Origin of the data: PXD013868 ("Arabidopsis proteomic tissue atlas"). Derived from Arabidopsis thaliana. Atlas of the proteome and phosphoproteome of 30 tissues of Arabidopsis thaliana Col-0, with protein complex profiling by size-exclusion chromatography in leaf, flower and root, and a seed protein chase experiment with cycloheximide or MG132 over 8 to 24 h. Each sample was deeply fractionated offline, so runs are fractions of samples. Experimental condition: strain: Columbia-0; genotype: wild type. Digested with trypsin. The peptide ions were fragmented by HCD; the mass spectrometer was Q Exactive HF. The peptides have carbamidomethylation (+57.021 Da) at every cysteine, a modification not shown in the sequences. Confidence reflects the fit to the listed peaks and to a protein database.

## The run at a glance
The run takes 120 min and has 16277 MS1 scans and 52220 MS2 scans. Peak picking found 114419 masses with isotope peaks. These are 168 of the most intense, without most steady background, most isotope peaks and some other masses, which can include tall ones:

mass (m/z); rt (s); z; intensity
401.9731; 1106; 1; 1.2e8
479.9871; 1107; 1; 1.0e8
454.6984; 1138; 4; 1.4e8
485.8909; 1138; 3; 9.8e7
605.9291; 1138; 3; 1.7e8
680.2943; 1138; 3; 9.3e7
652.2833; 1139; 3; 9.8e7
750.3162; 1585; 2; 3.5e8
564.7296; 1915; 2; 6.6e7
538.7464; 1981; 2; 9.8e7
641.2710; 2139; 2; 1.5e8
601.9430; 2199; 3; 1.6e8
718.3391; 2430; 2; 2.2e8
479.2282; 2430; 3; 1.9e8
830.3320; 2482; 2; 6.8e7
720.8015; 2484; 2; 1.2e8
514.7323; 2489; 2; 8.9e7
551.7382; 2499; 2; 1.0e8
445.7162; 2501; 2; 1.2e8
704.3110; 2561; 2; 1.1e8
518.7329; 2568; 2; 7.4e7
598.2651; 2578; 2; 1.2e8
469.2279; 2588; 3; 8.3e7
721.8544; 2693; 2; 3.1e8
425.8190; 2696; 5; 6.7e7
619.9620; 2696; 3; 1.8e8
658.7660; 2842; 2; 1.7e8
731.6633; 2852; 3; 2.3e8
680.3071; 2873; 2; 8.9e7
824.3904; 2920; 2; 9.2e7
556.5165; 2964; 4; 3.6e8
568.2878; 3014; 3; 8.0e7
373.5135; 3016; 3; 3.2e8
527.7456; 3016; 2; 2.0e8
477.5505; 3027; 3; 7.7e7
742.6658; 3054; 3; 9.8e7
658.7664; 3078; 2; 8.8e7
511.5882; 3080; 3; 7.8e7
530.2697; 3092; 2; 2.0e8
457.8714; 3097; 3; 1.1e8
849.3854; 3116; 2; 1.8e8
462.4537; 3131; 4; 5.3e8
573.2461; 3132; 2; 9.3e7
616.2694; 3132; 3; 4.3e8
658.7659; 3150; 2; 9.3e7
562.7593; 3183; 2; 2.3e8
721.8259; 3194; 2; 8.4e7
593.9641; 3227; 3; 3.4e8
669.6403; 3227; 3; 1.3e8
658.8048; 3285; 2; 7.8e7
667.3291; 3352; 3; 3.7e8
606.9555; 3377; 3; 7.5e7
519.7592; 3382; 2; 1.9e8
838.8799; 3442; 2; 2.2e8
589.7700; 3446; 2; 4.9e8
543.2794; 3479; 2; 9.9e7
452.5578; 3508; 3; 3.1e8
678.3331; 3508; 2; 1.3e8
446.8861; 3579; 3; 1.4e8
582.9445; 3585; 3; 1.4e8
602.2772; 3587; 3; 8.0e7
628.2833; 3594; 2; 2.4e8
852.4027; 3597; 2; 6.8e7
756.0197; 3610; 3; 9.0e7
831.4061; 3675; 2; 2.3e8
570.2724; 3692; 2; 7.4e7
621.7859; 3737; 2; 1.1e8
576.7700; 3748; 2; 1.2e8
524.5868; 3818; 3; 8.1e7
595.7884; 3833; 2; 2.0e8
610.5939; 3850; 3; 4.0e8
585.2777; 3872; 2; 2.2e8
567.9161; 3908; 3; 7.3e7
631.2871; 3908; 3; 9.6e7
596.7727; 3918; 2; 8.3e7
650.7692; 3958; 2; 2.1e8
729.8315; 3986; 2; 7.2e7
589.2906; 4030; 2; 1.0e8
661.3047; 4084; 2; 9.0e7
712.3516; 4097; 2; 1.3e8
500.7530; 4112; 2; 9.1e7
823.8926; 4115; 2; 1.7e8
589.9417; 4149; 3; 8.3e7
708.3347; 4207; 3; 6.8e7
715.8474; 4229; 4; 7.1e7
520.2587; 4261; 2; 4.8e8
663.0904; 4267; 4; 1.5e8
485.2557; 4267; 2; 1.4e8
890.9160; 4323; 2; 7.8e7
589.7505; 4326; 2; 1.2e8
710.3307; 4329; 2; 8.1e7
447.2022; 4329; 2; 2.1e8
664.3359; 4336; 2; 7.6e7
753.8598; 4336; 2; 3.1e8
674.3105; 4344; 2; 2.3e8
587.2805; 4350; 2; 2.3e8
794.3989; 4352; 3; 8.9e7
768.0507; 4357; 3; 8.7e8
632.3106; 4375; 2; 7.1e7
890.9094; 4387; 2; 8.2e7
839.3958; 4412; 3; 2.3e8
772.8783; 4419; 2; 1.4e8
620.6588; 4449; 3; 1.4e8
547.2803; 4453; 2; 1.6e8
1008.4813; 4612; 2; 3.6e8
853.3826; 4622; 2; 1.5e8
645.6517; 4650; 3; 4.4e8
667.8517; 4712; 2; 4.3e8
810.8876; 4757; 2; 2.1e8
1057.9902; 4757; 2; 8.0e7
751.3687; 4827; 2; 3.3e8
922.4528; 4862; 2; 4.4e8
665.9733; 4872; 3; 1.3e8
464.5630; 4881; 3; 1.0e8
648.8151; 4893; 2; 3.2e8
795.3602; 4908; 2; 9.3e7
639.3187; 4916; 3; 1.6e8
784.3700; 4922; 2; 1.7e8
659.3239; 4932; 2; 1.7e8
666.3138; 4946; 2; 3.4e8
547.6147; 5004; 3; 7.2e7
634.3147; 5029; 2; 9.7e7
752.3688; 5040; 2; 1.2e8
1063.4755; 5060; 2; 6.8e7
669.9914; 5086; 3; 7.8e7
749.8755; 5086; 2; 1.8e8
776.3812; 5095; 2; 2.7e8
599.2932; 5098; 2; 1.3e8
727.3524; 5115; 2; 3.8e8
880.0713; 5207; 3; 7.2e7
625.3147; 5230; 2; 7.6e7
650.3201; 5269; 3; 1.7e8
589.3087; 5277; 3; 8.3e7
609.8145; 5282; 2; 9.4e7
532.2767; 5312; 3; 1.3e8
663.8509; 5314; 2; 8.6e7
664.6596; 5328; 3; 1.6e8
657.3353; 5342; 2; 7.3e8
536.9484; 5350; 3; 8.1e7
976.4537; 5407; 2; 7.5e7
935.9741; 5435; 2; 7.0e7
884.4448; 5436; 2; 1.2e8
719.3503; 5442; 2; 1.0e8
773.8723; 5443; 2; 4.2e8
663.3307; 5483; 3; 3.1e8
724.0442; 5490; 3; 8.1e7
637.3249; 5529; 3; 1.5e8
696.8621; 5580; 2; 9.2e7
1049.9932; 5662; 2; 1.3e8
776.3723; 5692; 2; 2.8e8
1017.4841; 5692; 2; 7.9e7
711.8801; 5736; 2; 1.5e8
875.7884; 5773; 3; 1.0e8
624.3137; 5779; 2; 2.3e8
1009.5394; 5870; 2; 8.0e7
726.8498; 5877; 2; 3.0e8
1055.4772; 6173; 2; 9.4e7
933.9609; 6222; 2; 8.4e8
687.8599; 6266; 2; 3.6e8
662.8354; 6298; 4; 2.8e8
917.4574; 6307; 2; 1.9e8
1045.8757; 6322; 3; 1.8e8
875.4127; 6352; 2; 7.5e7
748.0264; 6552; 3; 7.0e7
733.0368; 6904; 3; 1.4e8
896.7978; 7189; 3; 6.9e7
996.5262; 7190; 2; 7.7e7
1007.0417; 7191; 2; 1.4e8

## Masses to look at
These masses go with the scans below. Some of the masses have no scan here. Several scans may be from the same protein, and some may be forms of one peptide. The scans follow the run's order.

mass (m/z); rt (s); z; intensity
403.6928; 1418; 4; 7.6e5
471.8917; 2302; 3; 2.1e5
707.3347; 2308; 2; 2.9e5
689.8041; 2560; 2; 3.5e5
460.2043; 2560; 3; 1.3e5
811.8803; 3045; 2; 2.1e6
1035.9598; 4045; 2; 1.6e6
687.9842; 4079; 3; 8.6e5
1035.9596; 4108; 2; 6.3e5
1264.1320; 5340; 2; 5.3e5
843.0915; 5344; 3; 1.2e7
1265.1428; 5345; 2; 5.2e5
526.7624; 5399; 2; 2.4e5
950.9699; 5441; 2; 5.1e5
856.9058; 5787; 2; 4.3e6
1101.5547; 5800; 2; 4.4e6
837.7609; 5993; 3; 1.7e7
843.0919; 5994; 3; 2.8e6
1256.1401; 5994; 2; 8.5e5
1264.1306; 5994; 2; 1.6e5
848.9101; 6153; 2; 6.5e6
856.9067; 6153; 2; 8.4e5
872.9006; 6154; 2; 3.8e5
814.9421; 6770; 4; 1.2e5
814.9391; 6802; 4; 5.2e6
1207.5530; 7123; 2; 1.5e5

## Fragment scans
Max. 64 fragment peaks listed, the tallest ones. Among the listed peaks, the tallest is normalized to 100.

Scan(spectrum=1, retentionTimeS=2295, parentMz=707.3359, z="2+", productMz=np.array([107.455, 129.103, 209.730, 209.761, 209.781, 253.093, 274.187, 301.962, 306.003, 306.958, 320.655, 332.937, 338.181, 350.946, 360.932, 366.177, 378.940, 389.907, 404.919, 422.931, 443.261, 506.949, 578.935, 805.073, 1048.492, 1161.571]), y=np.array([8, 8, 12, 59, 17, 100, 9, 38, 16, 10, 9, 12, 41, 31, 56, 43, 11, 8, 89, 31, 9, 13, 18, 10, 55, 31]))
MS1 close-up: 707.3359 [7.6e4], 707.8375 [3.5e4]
What each peak is: b2 (253.093), y2 (274.187), a3 (338.181), b3 (366.177), y9 (1048.492), y10 (1161.571)
Leading candidate: DHLSDQESVEVR, 0.90

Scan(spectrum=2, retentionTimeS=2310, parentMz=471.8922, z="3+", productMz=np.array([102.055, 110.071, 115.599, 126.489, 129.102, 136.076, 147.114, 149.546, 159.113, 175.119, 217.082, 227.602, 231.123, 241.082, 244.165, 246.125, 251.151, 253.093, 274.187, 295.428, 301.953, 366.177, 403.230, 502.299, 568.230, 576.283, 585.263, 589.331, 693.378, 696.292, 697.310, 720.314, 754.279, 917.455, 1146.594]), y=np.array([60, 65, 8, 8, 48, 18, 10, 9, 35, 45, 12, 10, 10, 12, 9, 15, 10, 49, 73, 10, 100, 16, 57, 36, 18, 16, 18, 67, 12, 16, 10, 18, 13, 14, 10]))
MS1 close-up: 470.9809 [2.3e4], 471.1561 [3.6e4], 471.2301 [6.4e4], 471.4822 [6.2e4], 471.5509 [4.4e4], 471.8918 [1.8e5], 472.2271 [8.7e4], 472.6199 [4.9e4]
The same neutral mass as scan 1, at another charge and at about the same time. The peaks in common include scan 1's b2, b3 and y2.
What each peak is: immonium E (102.055), immonium H (110.071), y1 (175.119), internal ES (217.082), internal HL (251.151), b2 (253.093), y2 (274.187), b3 (366.177), y3 (403.230), y4 (502.299), b5 (568.230), y5 (589.331), b6 (696.292)
Leading candidate: DHLSDQESVEVR, 0.99

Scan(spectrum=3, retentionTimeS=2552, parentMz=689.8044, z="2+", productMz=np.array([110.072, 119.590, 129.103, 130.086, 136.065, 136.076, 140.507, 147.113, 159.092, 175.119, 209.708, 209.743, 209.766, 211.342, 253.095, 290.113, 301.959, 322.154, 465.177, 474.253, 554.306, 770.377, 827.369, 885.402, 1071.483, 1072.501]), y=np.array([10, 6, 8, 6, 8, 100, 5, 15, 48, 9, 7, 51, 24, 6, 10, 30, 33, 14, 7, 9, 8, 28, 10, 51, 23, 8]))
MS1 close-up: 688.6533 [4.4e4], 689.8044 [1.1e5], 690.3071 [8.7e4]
What each peak is: immonium H (110.072), y1-H2O (129.103), y1-NH3 (130.086), immonium Y (136.076), y1 (147.113), immonium W (159.092), b3-H2O (290.113), internal YWD (465.177), y5 (554.306), y7 (770.377), y8 (885.402), y9 (1071.483)
Leading candidate: GSYWDSEGNHVK, 0.90

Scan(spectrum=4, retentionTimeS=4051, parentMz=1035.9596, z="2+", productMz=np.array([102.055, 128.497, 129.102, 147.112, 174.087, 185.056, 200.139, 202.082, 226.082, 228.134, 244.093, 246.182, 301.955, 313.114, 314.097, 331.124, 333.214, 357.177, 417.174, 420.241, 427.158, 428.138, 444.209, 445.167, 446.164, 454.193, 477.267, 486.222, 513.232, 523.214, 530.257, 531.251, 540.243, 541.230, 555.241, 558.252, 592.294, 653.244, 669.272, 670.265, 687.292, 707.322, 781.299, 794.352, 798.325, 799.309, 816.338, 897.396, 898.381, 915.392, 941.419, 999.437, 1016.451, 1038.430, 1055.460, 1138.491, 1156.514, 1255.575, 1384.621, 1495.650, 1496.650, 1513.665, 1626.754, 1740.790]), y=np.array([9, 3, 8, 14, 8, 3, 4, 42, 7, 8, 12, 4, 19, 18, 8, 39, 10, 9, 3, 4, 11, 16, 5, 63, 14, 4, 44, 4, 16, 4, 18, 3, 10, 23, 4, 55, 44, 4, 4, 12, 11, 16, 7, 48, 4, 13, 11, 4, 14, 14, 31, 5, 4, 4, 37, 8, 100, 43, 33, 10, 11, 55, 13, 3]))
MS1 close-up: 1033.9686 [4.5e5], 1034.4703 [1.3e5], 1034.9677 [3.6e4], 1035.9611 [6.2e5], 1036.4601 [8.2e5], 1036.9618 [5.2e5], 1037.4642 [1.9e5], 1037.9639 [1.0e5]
What each peak is: immonium E (102.055), y1-H2O (129.102), y1 (147.112), a2 (174.087), b2-NH3 (185.056), internal NI-CO (200.139), b2 (202.082), internal EN-H2O (226.082), internal NI (228.134), internal EN (244.093), y2 (246.182), b3-H2O (313.114), b3-NH3 (314.097), b3 (331.124), y3 (333.214), internal ENI (357.177), a4 (417.174), y4 (420.241), b4-H2O (427.158), b4-NH3 (428.138), internal SENI (444.209), b4 (445.167), y5 (477.267), internal ENIE (486.222), a5 (530.257), b5-H2O (540.243), b5-NH3 (541.230), b5 (558.252), y6 (592.294), b6-NH3 (670.265), b6 (687.292), y7 (707.322), y8 (794.352), b7-H2O (798.325), b7-NH3 (799.309), b7 (816.338), b8-H2O (897.396), b8-NH3 (898.381), y9 (941.419), b9-NH3 (999.437), b9 (1016.451), y10-NH3 (1038.430), y10 (1055.460), y11-H2O (1138.491), y11 (1156.514), y12 (1255.575), y13 (1384.621), y14-H2O (1495.650), y14-NH3 (1496.650), y14 (1513.665), y15 (1626.754), y16 (1740.790)
Leading candidate: NSENIEEVTNFSDN(deam)GSSVK, 0.99

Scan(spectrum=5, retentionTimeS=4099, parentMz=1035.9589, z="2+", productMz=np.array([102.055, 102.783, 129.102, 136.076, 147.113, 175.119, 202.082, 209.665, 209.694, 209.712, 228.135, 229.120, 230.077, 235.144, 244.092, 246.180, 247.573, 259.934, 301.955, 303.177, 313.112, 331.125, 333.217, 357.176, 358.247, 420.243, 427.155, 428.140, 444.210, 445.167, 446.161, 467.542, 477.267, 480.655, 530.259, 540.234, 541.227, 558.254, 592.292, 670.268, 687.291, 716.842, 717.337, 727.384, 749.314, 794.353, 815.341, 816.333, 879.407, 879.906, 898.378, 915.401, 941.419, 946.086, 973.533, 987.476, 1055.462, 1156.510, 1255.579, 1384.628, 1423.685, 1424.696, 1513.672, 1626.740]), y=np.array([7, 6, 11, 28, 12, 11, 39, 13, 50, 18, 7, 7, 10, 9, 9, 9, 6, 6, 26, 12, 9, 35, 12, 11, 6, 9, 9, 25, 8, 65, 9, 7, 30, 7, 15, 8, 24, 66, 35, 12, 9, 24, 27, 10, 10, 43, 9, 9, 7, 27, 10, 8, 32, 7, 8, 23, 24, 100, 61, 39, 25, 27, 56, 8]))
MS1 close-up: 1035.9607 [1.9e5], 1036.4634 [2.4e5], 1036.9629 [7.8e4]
The same precursor as scan 4. Recurring here: that scan's y8, y9, y10, y11, y12, y13, y14 and y15.
What each peak is: immonium E (102.055), y1-H2O (129.102), y1 (147.113), b2 (202.082), internal NI (228.135), internal EV (229.120), internal EN (244.092), y2 (246.180), b3-H2O (313.112), b3 (331.125), y3 (333.217), internal ENI (357.176), y4 (420.243), b4-H2O (427.155), b4-NH3 (428.140), internal SENI (444.210), b4 (445.167), y5 (477.267), a5 (530.259), b5-H2O (540.234), b5-NH3 (541.227), b5 (558.254), y6 (592.292), b6-NH3 (670.268), b6 (687.291), y8 (794.353), b7 (816.333), b8-NH3 (898.378), b8 (915.401), y9 (941.419), y10 (1055.462), y11 (1156.510), y12 (1255.579), y13 (1384.628), y14 (1513.672), y15 (1626.740)
Leading candidate: NSENIEEVTNFSDN(deam)GSSVK, 0.99

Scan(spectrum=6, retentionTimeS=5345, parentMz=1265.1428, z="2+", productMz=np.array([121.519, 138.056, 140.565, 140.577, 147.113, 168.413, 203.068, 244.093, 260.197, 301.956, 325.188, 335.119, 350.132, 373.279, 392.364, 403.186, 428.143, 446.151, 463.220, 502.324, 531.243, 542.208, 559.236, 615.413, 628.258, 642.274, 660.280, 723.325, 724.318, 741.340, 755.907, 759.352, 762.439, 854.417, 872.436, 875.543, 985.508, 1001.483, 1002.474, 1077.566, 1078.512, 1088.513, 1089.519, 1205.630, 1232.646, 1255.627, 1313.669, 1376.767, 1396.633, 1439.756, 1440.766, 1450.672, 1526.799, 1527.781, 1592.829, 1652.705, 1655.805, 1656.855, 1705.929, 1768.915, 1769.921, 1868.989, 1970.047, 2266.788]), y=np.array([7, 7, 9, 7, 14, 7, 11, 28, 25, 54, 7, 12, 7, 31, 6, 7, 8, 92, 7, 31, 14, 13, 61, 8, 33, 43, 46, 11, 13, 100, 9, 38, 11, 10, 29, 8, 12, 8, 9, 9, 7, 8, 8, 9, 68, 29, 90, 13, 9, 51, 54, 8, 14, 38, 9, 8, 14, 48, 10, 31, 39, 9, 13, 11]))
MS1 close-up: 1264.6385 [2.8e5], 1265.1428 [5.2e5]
What each peak is: y1 (147.113), b2 (203.068), internal DQ (244.093), y2 (260.197), y3 (373.279), b4-H2O (428.143), b4 (446.151), y4 (502.324), a5 (531.243), b5-NH3 (542.208), b5 (559.236), y5 (615.413), b6-H2O (642.274), b6 (660.280), b7-H2O (741.340), b7 (759.352), y6 (762.439), b8-H2O (854.417), b8 (872.436), y7 (875.543), b9 (1001.483), y9 (1077.566), b10 (1088.513), b10+i (1089.519), y10 (1205.630), precursor-NH3(2+) (1255.627), y12 (1439.756), y12+i (1440.766), b13 (1450.672), y13 (1526.799), y14 (1655.805), y15 (1768.915), y15+i (1769.921)
Leading candidate: SDDQITVIESPHQSDLM(ox)IELIK isolated at M+2, 0.99

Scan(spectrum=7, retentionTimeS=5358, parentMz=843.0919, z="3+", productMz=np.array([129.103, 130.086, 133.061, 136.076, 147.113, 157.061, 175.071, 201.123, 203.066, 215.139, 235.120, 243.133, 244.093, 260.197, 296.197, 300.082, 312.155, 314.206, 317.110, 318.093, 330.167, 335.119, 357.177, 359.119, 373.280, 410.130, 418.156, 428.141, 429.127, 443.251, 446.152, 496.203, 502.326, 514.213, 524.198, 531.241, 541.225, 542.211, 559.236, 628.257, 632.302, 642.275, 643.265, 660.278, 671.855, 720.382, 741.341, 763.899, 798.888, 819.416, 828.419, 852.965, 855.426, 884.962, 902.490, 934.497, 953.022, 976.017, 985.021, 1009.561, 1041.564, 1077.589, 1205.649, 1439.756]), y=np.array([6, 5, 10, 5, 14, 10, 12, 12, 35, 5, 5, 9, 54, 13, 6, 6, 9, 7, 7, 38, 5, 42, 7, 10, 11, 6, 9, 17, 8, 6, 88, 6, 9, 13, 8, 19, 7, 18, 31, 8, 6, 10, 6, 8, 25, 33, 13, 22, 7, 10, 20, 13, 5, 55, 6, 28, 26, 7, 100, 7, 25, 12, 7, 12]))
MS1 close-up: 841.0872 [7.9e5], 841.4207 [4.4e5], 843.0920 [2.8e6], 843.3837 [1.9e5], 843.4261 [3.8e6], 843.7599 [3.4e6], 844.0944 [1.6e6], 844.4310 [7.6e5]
What each peak is: y1-H2O (129.103), y1-NH3 (130.086), y1 (147.113), a2 (175.071), internal TV (201.123), b2 (203.066), internal IT (215.139), internal PH (235.120), internal IE (243.133), internal DQ (244.093), y2 (260.197), internal ITV-H2O (296.197), b3-H2O (300.082), internal IES-H2O (312.155), internal ITV (314.206), b3 (318.093), internal IES (330.167), internal DQI (357.177), internal DDQ (359.119), y3 (373.280), a4 (418.156), b4-H2O (428.141), b4-NH3 (429.127), internal TVIE (443.251), b4 (446.152), y4 (502.326), a5 (531.241), b5-H2O (541.225), b5-NH3 (542.211), b5 (559.236), b6-H2O (642.275), b6 (660.278), y11(2+) (671.855), y12(2+) (720.382), b7-H2O (741.341), y13(2+) (763.899), y14-H2O(2+) (819.416), y14(2+) (828.419), y15-CH4SO(2+) (852.965), y15(2+) (884.962), y16-CH4SO(2+) (902.490), y16(2+) (934.497), y17-CH4SO(2+) (953.022), y17-H2O(2+) (976.017), y17(2+) (985.021), y18-CH4SO(2+) (1009.561), y18(2+) (1041.564), y9 (1077.589), y10 (1205.649), y12 (1439.756)
Leading candidate: SDDQITVIESPHQSDLM(ox)IELIK, 0.99

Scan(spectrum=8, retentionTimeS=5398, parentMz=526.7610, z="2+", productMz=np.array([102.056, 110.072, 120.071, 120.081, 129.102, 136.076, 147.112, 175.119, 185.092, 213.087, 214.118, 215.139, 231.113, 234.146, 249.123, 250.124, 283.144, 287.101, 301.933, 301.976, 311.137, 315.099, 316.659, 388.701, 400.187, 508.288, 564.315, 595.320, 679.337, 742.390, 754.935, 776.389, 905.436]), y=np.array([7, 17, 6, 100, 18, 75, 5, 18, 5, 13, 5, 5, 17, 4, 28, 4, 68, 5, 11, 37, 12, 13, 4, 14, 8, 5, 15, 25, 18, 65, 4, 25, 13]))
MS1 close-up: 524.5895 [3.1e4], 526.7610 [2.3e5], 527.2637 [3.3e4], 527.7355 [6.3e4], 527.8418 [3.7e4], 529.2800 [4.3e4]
What each peak is: immonium F (120.081), immonium Y (136.076), y1 (175.119), a2 (283.144), b2 (311.137), y4 (508.288), y5 (595.320), y6 (742.390)
Leading candidate: FYFSSFVR, 0.85

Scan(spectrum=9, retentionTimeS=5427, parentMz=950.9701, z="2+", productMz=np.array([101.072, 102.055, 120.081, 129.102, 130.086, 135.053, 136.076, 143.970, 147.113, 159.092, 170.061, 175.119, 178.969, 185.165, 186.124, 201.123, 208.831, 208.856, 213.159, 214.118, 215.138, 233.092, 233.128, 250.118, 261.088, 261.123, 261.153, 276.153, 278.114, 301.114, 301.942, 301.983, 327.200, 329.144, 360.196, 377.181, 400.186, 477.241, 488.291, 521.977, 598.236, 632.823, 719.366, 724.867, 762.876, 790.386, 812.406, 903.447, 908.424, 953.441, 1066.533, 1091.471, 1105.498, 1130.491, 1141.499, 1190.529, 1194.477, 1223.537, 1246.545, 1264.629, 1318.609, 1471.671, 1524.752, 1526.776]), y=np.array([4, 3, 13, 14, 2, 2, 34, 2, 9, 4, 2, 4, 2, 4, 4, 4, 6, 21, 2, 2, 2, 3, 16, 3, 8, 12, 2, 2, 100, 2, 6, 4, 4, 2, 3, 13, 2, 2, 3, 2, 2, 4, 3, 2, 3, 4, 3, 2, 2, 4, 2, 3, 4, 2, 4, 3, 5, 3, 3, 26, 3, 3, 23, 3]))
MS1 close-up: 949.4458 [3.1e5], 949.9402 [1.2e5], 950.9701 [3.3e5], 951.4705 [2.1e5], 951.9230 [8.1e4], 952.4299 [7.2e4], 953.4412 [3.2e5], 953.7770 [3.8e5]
What each peak is: immonium E (102.055), y1-H2O (129.102), y1-NH3 (130.086), immonium Y (136.076), y1 (147.113), internal NV-CO (186.124), internal NV (214.118), internal TL (215.138), internal PY-CO (233.128), a2 (250.118), b2-NH3 (261.088), internal PY (261.123), y2 (261.153), b2 (278.114), b3 (377.181), y8(2+) (477.241), y11(2+) (632.823), y6 (719.366), y13(2+) (762.876), y7 (790.386), y14(2+) (812.406), y8 (953.441), y9 (1066.533), y11 (1264.629), y13 (1524.752)
Leading candidate: YNVPYPTLYAIESENK, 0.99

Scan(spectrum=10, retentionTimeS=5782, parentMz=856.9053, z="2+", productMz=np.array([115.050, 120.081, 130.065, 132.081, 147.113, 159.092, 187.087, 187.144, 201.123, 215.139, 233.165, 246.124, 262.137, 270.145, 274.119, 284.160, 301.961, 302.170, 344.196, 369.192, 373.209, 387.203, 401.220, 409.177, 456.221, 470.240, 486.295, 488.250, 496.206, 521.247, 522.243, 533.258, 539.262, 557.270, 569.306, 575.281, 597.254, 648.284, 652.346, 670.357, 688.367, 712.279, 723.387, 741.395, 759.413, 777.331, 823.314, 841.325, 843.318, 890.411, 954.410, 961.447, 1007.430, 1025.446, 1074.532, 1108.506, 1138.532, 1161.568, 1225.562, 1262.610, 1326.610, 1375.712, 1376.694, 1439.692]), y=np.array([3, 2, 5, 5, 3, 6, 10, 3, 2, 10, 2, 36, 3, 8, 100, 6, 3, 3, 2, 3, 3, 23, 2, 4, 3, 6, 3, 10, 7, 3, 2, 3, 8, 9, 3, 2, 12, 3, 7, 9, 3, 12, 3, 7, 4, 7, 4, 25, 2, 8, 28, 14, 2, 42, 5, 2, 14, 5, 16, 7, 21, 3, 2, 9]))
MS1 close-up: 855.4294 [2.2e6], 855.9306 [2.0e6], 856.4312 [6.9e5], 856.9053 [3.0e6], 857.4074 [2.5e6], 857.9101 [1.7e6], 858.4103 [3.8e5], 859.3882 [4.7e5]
What each peak is: y1 (147.113), immonium W (159.092), internal LT-CO (187.144), internal SL (201.123), internal LT (215.139), a2 (246.124), y2 (262.137), b2 (274.119), internal LTS-H2O (284.160), internal LTS (302.170), b3-H2O (369.192), internal TSLA (373.209), b3 (387.203), internal WLT (401.220), y3 (409.177), b4-H2O (470.240), b4 (488.250), y4 (496.206), y5-CH4SO (533.258), b5-H2O (557.270), b5 (575.281), y5 (597.254), y6-CH4SO (648.284), b6-H2O (670.357), b6 (688.367), y6 (712.279), b7-H2O (741.395), y7-CH4SO (777.331), y7-H2O (823.314), y7 (841.325), y8-CH4SO (890.411), y8 (954.410), y9-CH4SO (961.447), y9-H2O (1007.430), y9 (1025.446), y10-CH4SO (1074.532), y10 (1138.532), y11-CH4SO (1161.568), y11 (1225.562), y12-CH4SO (1262.610), y12 (1326.610), y13 (1439.692)
Leading candidate: SWLTSLAIEDTSM(ox)DK, 0.99

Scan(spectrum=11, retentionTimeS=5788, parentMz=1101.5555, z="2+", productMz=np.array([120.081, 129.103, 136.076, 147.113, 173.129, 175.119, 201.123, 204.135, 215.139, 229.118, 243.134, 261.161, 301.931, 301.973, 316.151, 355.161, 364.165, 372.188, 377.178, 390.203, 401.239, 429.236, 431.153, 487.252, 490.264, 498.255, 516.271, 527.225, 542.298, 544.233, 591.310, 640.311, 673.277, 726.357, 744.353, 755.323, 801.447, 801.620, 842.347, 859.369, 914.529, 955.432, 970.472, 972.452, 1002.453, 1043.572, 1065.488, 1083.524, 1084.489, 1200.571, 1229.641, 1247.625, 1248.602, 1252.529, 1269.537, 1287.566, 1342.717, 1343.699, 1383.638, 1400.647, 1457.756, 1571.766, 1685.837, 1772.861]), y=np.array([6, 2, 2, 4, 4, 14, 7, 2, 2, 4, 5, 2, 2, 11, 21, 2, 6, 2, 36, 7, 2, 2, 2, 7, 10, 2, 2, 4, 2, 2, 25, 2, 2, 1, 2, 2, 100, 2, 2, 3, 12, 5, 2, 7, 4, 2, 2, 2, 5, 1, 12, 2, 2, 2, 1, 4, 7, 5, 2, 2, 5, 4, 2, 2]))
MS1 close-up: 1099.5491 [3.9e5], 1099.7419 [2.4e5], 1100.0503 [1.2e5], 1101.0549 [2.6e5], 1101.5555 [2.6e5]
What each peak is: a2 (173.129), y1 (175.119), b2 (201.123), internal IT (215.139), internal LD (229.118), internal LE (243.134), b3 (316.151), y3 (377.178), a4 (401.239), b4 (429.236), internal SNND (431.153), y4 (490.264), b5-H2O (498.255), b5 (516.271), y10-NH3(2+) (542.298), y5 (591.310), b7 (744.353), y7 (801.447), b8-NH3 (842.347), b8 (859.369), y8 (914.529), b9-NH3 (955.432), b9 (972.452), y9 (1043.572), b10-NH3 (1084.489), y11 (1229.641), b12-H2O (1269.537), b12 (1287.566), y12 (1342.717), b13-NH3 (1383.638), b13 (1400.647), y13 (1457.756), y14 (1571.766), y15 (1685.837), y16 (1772.861)
Leading candidate: SLDLSNNDLEGEIPITISDR isolated at M+1, 0.99

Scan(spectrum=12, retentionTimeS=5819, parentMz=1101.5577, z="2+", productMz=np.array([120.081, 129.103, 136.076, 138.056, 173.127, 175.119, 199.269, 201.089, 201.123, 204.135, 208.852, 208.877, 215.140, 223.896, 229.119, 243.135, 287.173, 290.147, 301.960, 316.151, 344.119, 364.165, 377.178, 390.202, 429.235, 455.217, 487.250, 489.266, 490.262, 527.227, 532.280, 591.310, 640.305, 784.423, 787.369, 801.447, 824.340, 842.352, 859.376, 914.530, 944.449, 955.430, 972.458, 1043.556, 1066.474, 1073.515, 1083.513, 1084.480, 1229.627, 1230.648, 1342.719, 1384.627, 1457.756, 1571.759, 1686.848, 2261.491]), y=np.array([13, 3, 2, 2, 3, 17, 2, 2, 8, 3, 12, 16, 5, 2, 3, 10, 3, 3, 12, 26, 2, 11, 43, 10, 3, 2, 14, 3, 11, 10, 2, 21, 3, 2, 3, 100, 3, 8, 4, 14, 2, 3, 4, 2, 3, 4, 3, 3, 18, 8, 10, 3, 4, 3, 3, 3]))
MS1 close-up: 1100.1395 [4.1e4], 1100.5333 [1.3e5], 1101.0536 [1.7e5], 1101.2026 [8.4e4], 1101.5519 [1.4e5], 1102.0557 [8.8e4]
What each peak is: a2 (173.127), y1 (175.119), b2 (201.123), internal IT (215.140), internal LD (229.119), internal LE (243.135), y2 (290.147), b3 (316.151), internal NND (344.119), y3 (377.178), b4 (429.235), y4 (490.262), y5 (591.310), y7-NH3 (784.423), y7 (801.447), b8-NH3 (842.352), b8 (859.376), y8 (914.530), b9-NH3 (955.430), b9 (972.458), b10-NH3 (1084.480), y11 (1229.627), y12 (1342.719), y13 (1457.756)
Leading candidate: SLDLSNNDLEGEIPITISDR isolated at M+1, 0.99

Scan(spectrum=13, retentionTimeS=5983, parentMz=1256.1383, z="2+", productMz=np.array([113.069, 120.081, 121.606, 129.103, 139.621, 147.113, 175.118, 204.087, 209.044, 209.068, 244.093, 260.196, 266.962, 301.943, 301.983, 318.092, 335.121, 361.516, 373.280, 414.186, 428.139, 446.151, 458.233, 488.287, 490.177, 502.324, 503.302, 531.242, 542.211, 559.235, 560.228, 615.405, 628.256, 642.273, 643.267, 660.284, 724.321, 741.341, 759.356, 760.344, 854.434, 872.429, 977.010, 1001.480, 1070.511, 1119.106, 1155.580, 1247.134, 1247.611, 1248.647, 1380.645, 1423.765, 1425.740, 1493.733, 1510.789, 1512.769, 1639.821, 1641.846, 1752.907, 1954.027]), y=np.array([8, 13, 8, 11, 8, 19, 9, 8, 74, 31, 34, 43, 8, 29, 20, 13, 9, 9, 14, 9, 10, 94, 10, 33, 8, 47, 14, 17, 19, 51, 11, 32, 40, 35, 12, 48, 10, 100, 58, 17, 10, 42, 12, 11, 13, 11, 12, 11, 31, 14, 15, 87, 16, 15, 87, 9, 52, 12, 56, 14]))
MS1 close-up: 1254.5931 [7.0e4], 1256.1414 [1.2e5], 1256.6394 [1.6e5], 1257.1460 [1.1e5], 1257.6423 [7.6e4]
Relative to scan 7, the neutral mass is about 15.99 Da lighter. Recurring here: scan 7's b3, b4, b5, b6, y1, y2, y3 and y4. Shifted by that mass, divided by the ion's charge: that scan's y12 to 1423.765, y17(2+) to 977.010.
What each peak is: y1-H2O (129.103), y1 (147.113), internal DQ (244.093), y2 (260.196), b3 (318.092), y3 (373.280), b4-H2O (428.139), b4 (446.151), y4 (502.324), a5 (531.242), b5-NH3 (542.211), b5 (559.235), y5 (615.405), b6-H2O (642.273), b6-NH3 (643.267), b6 (660.284), b7-H2O (741.341), b7 (759.356), b14-H2O(2+) (760.344), b8-H2O (854.434), b8 (872.429), y17(2+) (977.010), b9 (1001.480), b10-H2O (1070.511), precursor-H2O(2+) (1247.134), precursor-NH3(2+) (1247.611), y12 (1423.765), y13 (1510.789), y14 (1639.821), y15 (1752.907)
Leading candidate: SDDQITVIESPHQSDLMIELIK, 0.99

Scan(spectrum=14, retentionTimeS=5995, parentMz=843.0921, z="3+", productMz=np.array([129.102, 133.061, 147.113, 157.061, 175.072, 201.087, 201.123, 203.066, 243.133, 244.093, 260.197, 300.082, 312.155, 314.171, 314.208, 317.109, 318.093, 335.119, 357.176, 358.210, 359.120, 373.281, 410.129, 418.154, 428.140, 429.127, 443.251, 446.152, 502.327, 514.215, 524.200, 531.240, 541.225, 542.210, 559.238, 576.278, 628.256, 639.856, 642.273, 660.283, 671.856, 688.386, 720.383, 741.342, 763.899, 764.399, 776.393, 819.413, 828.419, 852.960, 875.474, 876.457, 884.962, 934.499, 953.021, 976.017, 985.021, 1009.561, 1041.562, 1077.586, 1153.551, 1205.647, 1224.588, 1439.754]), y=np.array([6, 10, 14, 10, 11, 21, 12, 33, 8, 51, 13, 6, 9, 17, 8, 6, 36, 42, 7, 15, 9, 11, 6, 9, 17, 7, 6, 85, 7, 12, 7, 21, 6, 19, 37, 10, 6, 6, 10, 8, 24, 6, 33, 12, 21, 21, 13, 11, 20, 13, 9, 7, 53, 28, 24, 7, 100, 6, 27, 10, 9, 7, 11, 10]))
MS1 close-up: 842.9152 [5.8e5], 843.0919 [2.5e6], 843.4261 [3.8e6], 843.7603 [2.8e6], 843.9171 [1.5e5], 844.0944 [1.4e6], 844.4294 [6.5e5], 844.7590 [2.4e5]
Same precursor as scan 7, but 11 min later. Shared peaks include scan 7's y12, y12(2+), y13(2+), y14(2+), y15(2+), y16(2+), y17(2+) and y18(2+).
What each peak is: y1-H2O (129.102), y1 (147.113), a2 (175.072), internal TV (201.123), b2 (203.066), internal IE (243.133), internal DQ (244.093), y2 (260.197), b3-H2O (300.082), internal ITV (314.208), b3 (318.093), internal DQI (357.176), internal DDQ (359.120), y3 (373.281), a4 (418.154), b4-H2O (428.140), b4-NH3 (429.127), internal TVIE (443.251), b4 (446.152), y4 (502.327), a5 (531.240), b5-H2O (541.225), b5-NH3 (542.210), b5 (559.238), y11-CH4SO(2+) (639.856), b6-H2O (642.273), b6 (660.283), y11(2+) (671.856), y12-CH4SO(2+) (688.386), y12(2+) (720.383), b7-H2O (741.342), y13(2+) (763.899), y13(2+)+i (764.399), y14-H2O(2+) (819.413), y14(2+) (828.419), y15-CH4SO(2+) (852.960), y15(2+) (884.962), y16(2+) (934.499), y17-CH4SO(2+) (953.021), y17-H2O(2+) (976.017), y17(2+) (985.021), y18-CH4SO(2+) (1009.561), y18(2+) (1041.562), y9 (1077.586), y10 (1205.647), y12 (1439.754)
Leading candidate: SDDQITVIESPHQSDLM(ox)IELIK, 0.99

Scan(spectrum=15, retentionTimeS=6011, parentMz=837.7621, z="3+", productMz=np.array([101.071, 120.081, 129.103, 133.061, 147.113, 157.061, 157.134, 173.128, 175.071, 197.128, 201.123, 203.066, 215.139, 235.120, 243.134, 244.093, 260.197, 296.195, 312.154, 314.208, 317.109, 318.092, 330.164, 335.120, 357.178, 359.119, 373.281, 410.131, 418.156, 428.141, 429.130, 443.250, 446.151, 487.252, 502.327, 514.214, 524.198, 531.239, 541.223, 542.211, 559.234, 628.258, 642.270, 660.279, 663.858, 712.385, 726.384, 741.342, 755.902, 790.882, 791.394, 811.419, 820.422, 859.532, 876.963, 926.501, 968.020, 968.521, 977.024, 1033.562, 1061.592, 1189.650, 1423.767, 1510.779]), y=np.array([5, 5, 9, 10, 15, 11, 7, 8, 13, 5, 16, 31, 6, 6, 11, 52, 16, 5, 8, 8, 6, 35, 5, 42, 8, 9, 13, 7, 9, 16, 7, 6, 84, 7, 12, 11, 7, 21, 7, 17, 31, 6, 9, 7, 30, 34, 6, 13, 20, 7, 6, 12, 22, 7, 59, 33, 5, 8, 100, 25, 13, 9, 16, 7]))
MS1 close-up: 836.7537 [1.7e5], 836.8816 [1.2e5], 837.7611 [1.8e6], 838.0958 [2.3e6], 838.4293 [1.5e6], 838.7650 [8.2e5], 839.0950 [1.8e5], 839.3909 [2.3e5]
Same neutral mass as scan 13, in a different charge state and at about the same time. The peaks in common include scan 13's b5, b6, y1, y2, y3, y4, y12 and y17(2+).
What each peak is: immonium Q (101.071), y1-H2O (129.103), y1 (147.113), internal TV-CO (173.128), a2 (175.071), internal IT-H2O (197.128), internal TV (201.123), b2 (203.066), internal IT (215.139), internal PH (235.120), internal IE (243.134), internal DQ (244.093), y2 (260.197), internal ITV-H2O (296.195), internal IES-H2O (312.154), internal ITV (314.208), b3 (318.092), internal IES (330.164), internal DQI (357.178), internal DDQ (359.119), y3 (373.281), a4 (418.156), b4-H2O (428.141), b4-NH3 (429.130), internal TVIE (443.250), b4 (446.151), y4 (502.327), a5 (531.239), b5-H2O (541.223), b5-NH3 (542.211), b5 (559.234), b6-H2O (642.270), b6 (660.279), y11(2+) (663.858), y12(2+) (712.385), b7-H2O (741.342), y13(2+) (755.902), y14-H2O(2+) (811.419), y14(2+) (820.422), y7 (859.532), y15(2+) (876.963), y16(2+) (926.501), y17-H2O(2+) (968.020), y17-H2O(2+)+i (968.521), y17(2+) (977.024), y18(2+) (1033.562), y9 (1061.592), y10 (1189.650), y12 (1423.767)
Leading candidate: SDDQITVIESPHQSDLMIELIK, 0.99

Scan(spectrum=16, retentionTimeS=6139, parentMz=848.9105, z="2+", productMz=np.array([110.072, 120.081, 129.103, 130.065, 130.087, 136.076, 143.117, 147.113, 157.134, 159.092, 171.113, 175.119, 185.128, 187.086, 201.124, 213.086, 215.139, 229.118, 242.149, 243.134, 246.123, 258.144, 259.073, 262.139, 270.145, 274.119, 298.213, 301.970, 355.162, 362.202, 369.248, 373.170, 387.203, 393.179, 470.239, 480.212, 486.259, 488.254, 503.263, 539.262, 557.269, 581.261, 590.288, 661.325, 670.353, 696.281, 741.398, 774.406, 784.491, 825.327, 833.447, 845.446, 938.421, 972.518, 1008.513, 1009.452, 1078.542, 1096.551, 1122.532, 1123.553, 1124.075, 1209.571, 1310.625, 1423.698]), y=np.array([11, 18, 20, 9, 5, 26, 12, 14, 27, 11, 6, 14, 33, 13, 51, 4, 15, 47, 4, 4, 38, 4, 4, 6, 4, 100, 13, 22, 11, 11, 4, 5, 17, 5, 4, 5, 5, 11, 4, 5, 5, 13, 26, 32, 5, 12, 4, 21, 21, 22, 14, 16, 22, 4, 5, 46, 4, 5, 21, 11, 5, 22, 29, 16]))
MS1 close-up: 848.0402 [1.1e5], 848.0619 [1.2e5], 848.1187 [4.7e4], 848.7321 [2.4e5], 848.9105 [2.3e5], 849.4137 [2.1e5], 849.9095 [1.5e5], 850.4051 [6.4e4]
Compared with scan 10, the neutral mass is about 15.99 Da lighter. The peaks in common include that scan's b2, b3, b4, y1 and y2. Moved by the same mass: scan 10's y3 to 393.179, y4 to 480.212, y5 to 581.261, y6 to 696.281, y7 to 825.327.
What each peak is: y1-H2O (129.103), y1-NH3 (130.087), y1 (147.113), internal LA-CO (157.134), immonium W (159.092), internal LA (185.128), internal SL (201.124), internal LT (215.139), internal IE (243.134), a2 (246.123), y2 (262.139), b2 (274.119), internal LAI (298.213), b3 (387.203), y3 (393.179), b4-H2O (470.239), y4 (480.212), b4 (488.254), b5-H2O (557.269), y5 (581.261), b6-H2O (670.353), y6 (696.281), b7-H2O (741.398), y7 (825.327), y8 (938.421), y9 (1009.452), y10 (1122.532), y11 (1209.571), y12 (1310.625), y13 (1423.698)
Leading candidate: SWLTSLAIEDTSMDK, 0.99

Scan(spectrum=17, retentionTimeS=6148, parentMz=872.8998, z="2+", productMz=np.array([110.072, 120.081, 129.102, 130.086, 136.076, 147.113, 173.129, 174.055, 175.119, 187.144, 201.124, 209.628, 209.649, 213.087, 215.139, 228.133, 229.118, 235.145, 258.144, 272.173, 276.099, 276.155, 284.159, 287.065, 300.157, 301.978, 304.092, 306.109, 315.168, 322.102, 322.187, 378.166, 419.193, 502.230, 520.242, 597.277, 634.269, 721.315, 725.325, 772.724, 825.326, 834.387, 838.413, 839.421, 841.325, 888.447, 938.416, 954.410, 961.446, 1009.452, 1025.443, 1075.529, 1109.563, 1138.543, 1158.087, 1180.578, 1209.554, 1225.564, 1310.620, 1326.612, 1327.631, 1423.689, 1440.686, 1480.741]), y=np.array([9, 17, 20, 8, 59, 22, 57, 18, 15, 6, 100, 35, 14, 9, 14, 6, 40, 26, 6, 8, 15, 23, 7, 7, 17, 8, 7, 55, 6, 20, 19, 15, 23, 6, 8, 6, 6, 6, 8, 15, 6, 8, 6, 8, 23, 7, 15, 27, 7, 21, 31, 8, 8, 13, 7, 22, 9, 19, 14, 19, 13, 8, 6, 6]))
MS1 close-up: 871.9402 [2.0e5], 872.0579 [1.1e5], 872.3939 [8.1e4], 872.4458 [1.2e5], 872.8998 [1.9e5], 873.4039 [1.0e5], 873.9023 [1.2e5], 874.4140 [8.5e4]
Compared with scan 10, this peptide measures about 31.99 Da heavier. Shared peaks include that scan's y1, y7, y8, y9, y11 and y12. Shifted by that mass: scan 10's b2 to 306.109, b3 to 419.193, b4 to 520.242.
What each peak is: y1-H2O (129.102), y1-NH3 (130.086), y1 (147.113), b2 (306.109), b3 (419.193), b4-H2O (502.230), b4 (520.242), y7 (841.325), y8 (954.410), y9-CH4SO (961.446), y9 (1025.443), y11 (1225.564), y12 (1326.612)
Leading candidate: SW(diox)LTSLAIEDTSM(ox)DK, 0.90

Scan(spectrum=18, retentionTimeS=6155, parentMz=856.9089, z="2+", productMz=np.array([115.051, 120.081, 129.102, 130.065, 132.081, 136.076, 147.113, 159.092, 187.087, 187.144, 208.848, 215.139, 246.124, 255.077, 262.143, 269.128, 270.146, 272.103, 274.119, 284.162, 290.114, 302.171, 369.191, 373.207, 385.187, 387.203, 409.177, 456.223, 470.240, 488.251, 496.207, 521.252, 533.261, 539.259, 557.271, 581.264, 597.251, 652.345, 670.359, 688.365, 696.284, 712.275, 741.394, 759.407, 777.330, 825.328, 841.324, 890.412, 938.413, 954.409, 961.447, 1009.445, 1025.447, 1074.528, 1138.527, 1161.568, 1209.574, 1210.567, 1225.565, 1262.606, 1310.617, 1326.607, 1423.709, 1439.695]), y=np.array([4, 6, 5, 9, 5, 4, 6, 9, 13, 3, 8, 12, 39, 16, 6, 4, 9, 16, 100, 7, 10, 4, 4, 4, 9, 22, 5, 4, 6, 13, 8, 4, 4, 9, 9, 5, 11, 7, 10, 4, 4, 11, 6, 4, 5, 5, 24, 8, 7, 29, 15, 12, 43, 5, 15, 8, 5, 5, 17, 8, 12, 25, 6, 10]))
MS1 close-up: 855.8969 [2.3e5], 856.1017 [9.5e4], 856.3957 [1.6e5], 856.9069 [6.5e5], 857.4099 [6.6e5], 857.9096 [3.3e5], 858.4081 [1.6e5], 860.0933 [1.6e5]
Same precursor as scan 10, but 6 min later. Recurring here: that scan's y6, y7, y8, y9, y10, y11, y12 and y13.
What each peak is: y1-H2O (129.102), y1 (147.113), immonium W (159.092), internal LT-CO (187.144), internal LT (215.139), a2 (246.124), y2 (262.143), b2 (274.119), internal LTS-H2O (284.162), internal LTS (302.171), b3-H2O (369.191), internal TSLA (373.207), b3 (387.203), y3 (409.177), b4-H2O (470.240), b4 (488.251), y4 (496.207), b5-H2O (557.271), y5 (597.251), b6-H2O (670.359), b6 (688.365), y6 (712.275), b7-H2O (741.394), b7 (759.407), y7-CH4SO (777.330), y7 (841.324), y8-CH4SO (890.412), y8 (954.409), y9-CH4SO (961.447), y9 (1025.447), y10-CH4SO (1074.528), y10 (1138.527), y11-CH4SO (1161.568), y11 (1225.565), y12-CH4SO (1262.606), y12 (1326.607), y13 (1439.695)
Leading candidate: SWLTSLAIEDTSM(ox)DK, 0.99

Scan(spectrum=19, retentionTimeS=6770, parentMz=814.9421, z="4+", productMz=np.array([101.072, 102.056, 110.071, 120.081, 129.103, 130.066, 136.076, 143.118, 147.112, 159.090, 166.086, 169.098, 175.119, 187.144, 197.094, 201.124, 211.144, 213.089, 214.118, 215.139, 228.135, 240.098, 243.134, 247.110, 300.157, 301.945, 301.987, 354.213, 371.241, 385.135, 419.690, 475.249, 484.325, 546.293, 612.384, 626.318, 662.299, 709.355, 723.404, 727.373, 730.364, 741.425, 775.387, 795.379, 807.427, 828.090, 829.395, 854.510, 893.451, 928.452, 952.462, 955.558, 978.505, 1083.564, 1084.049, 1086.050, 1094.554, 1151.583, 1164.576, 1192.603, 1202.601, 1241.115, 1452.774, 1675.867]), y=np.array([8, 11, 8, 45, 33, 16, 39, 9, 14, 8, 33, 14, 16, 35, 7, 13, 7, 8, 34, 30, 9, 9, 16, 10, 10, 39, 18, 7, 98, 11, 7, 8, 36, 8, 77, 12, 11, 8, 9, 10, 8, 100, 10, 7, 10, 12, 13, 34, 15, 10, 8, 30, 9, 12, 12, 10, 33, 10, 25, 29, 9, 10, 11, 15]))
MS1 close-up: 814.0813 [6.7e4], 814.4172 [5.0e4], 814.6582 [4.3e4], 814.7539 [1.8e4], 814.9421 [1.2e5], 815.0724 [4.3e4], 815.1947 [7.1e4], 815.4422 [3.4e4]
What each peak is: immonium Q (101.072), immonium E (102.056), immonium H (110.071), immonium Y (136.076), y1 (175.119), internal IT-CO (187.144), b2-NH3 (197.094), internal LP (211.144), internal PD (213.089), b2 (214.118), internal IT (215.139), internal LE (243.134), internal LEG (300.157), y3-NH3 (354.213), y3 (371.241), internal PDGD (385.135), y4 (484.325), y5 (612.384), y6 (741.425), y7 (854.510), y8 (955.558), b20(2+) (1094.554), b10 (1164.576), b22-H2O(2+) (1192.603), y13 (1452.774), b15 (1675.867)
Leading candidate: VNPPDHYIDILEGIVKPDGDITIEQLPVR isolated at M+1, 0.85

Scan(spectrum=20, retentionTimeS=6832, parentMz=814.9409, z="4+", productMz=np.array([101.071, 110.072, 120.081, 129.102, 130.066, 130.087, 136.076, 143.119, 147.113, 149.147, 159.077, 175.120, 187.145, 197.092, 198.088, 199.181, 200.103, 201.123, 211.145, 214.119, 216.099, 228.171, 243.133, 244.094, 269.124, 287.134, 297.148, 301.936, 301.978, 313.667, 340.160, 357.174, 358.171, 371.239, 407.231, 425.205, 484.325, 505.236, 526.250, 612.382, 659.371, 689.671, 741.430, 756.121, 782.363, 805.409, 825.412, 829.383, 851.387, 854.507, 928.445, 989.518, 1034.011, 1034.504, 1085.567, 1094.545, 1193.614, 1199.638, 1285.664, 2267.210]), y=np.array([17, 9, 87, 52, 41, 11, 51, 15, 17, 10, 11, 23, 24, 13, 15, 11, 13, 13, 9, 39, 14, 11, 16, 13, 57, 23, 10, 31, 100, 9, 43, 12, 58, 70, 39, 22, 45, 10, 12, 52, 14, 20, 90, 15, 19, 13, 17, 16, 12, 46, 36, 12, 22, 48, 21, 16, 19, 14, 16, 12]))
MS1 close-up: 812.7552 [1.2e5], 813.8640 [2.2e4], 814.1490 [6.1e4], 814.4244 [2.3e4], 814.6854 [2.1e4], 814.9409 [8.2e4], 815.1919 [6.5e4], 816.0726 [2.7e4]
What each peak is: immonium Q (101.071), immonium H (110.072), immonium Y (136.076), y1 (175.120), b2-NH3 (197.092), b2 (214.119), y3 (371.239), y4 (484.325), b5-H2O (505.236), b9(2+) (526.250), y5 (612.382), y6 (741.430), y7 (854.507), b20(2+) (1094.545)
Leading candidate: VNPPDHYIDILEGIVKPDGDITIEQLPVR isolated at M+1, 0.85

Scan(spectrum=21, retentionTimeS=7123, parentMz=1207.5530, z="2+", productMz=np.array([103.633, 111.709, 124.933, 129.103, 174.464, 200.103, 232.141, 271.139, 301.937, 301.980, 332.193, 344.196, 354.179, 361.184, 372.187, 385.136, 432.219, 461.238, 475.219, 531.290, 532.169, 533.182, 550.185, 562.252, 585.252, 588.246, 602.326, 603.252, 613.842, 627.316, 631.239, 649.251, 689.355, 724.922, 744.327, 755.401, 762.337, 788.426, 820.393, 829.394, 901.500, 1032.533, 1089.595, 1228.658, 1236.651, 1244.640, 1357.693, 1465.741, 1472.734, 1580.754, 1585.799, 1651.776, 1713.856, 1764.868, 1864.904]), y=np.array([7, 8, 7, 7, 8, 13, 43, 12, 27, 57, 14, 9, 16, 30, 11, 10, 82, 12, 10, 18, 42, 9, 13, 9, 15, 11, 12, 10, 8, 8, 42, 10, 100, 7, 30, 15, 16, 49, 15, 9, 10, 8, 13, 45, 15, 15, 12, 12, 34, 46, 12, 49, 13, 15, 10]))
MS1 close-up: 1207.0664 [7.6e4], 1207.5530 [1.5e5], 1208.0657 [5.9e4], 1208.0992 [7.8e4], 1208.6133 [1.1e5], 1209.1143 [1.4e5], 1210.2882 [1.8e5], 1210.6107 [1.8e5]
What each peak is: y2 (232.141), y3 (361.184), b4-H2O (385.136), y4 (432.219), internal DM(ox)VL (475.219), y5 (531.290), b5-H2O (532.169), b5 (550.185), b6-CH4SO (585.252), y6 (602.326), b6-H2O (631.239), b6 (649.251), y7 (689.355), b7-H2O (744.327), b7 (762.337), y8 (788.426), y9 (901.500), y11 (1089.595), y12 (1236.651), y14 (1465.741), y15 (1580.754), y16 (1651.776), y17 (1764.868)
Leading candidate: EASDM(ox)VLADDNFSTIVSAVAEGR isolated at M+1, 0.90

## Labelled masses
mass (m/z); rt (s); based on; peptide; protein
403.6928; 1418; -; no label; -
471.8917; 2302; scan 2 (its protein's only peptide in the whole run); DHLSDQESVEVR; PRK3 (rests on one peptide)
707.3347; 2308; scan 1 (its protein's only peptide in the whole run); DHLSDQESVEVR; PRK3 (rests on one peptide)
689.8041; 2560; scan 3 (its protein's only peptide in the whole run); GSYWDSEGNHVK; PPIase cyclophilin-type domain-containing protein (A0A5S9XT86) (rests on one peptide)
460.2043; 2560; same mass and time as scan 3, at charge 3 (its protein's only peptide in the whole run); GSYWDSEGNHVK; PPIase cyclophilin-type domain-containing protein (A0A5S9XT86) (rests on one peptide)
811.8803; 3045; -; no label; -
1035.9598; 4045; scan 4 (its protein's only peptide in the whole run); NSENIEEVTNFSDN(deam)GSSVK; ECA2 (rests on one peptide)
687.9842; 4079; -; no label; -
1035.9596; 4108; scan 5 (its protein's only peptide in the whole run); NSENIEEVTNFSDN(deam)GSSVK; ECA2 (rests on one peptide)
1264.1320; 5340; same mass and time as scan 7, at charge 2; SDDQITVIESPHQSDLM(ox)IELIK; MMT1
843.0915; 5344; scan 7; SDDQITVIESPHQSDLM(ox)IELIK; MMT1
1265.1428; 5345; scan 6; SDDQITVIESPHQSDLM(ox)IELIK isolated at M+2; MMT1
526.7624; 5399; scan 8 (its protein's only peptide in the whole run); FYFSSFVR; hypothetical protein (A0A7G2EDV1) (rests on one peptide)
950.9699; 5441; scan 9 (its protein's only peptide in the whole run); YNVPYPTLYAIESENK; Glutathione S-transferase 3, mitochondrial (F4IBL0) (rests on one peptide)
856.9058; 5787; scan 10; SWLTSLAIEDTSM(ox)DK; MMT1
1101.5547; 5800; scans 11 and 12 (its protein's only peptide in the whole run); SLDLSNNDLEGEIPITISDR isolated at M+1; PRK3 (rests on one peptide)
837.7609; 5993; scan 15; SDDQITVIESPHQSDLMIELIK; MMT1
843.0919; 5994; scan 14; SDDQITVIESPHQSDLM(ox)IELIK; MMT1
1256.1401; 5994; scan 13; SDDQITVIESPHQSDLMIELIK; MMT1
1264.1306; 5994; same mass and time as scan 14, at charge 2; SDDQITVIESPHQSDLM(ox)IELIK; MMT1
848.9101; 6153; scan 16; SWLTSLAIEDTSMDK; MMT1
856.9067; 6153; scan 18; SWLTSLAIEDTSM(ox)DK; MMT1
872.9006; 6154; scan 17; SW(diox)LTSLAIEDTSM(ox)DK; MMT1
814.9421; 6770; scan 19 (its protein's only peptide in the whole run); VNPPDHYIDILEGIVKPDGDITIEQLPVR isolated at M+1; WBC30 (rests on one peptide)
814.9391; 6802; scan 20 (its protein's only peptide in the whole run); VNPPDHYIDILEGIVKPDGDITIEQLPVR isolated at M+1; WBC30 (rests on one peptide)
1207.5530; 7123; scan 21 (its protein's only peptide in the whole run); EASDM(ox)VLADDNFSTIVSAVAEGR isolated at M+1; ECA2 (rests on one peptide)

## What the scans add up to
- Scans 1, 2, 11 and 12: 2 peptides of Pollen receptor-like kinase 3 (PRK3, Q9M1L7). These scans cover residues 191-210 and 286-297 of its 633 residues.
- Scans 4, 5 and 21: 2 peptides of Calcium-transporting ATPase 2, endoplasmic reticulum-type (ECA2, O23087). These scans cover residues 469-487 and 754-776 of its 1054 residues.
- Scans 6, 7, 10, 13, 14, 15, 16, 17 and 18: 2 peptides of Methionine S-methyltransferase (MMT1, Q9LTB2). These scans cover residues 483-519 of its 1071 residues.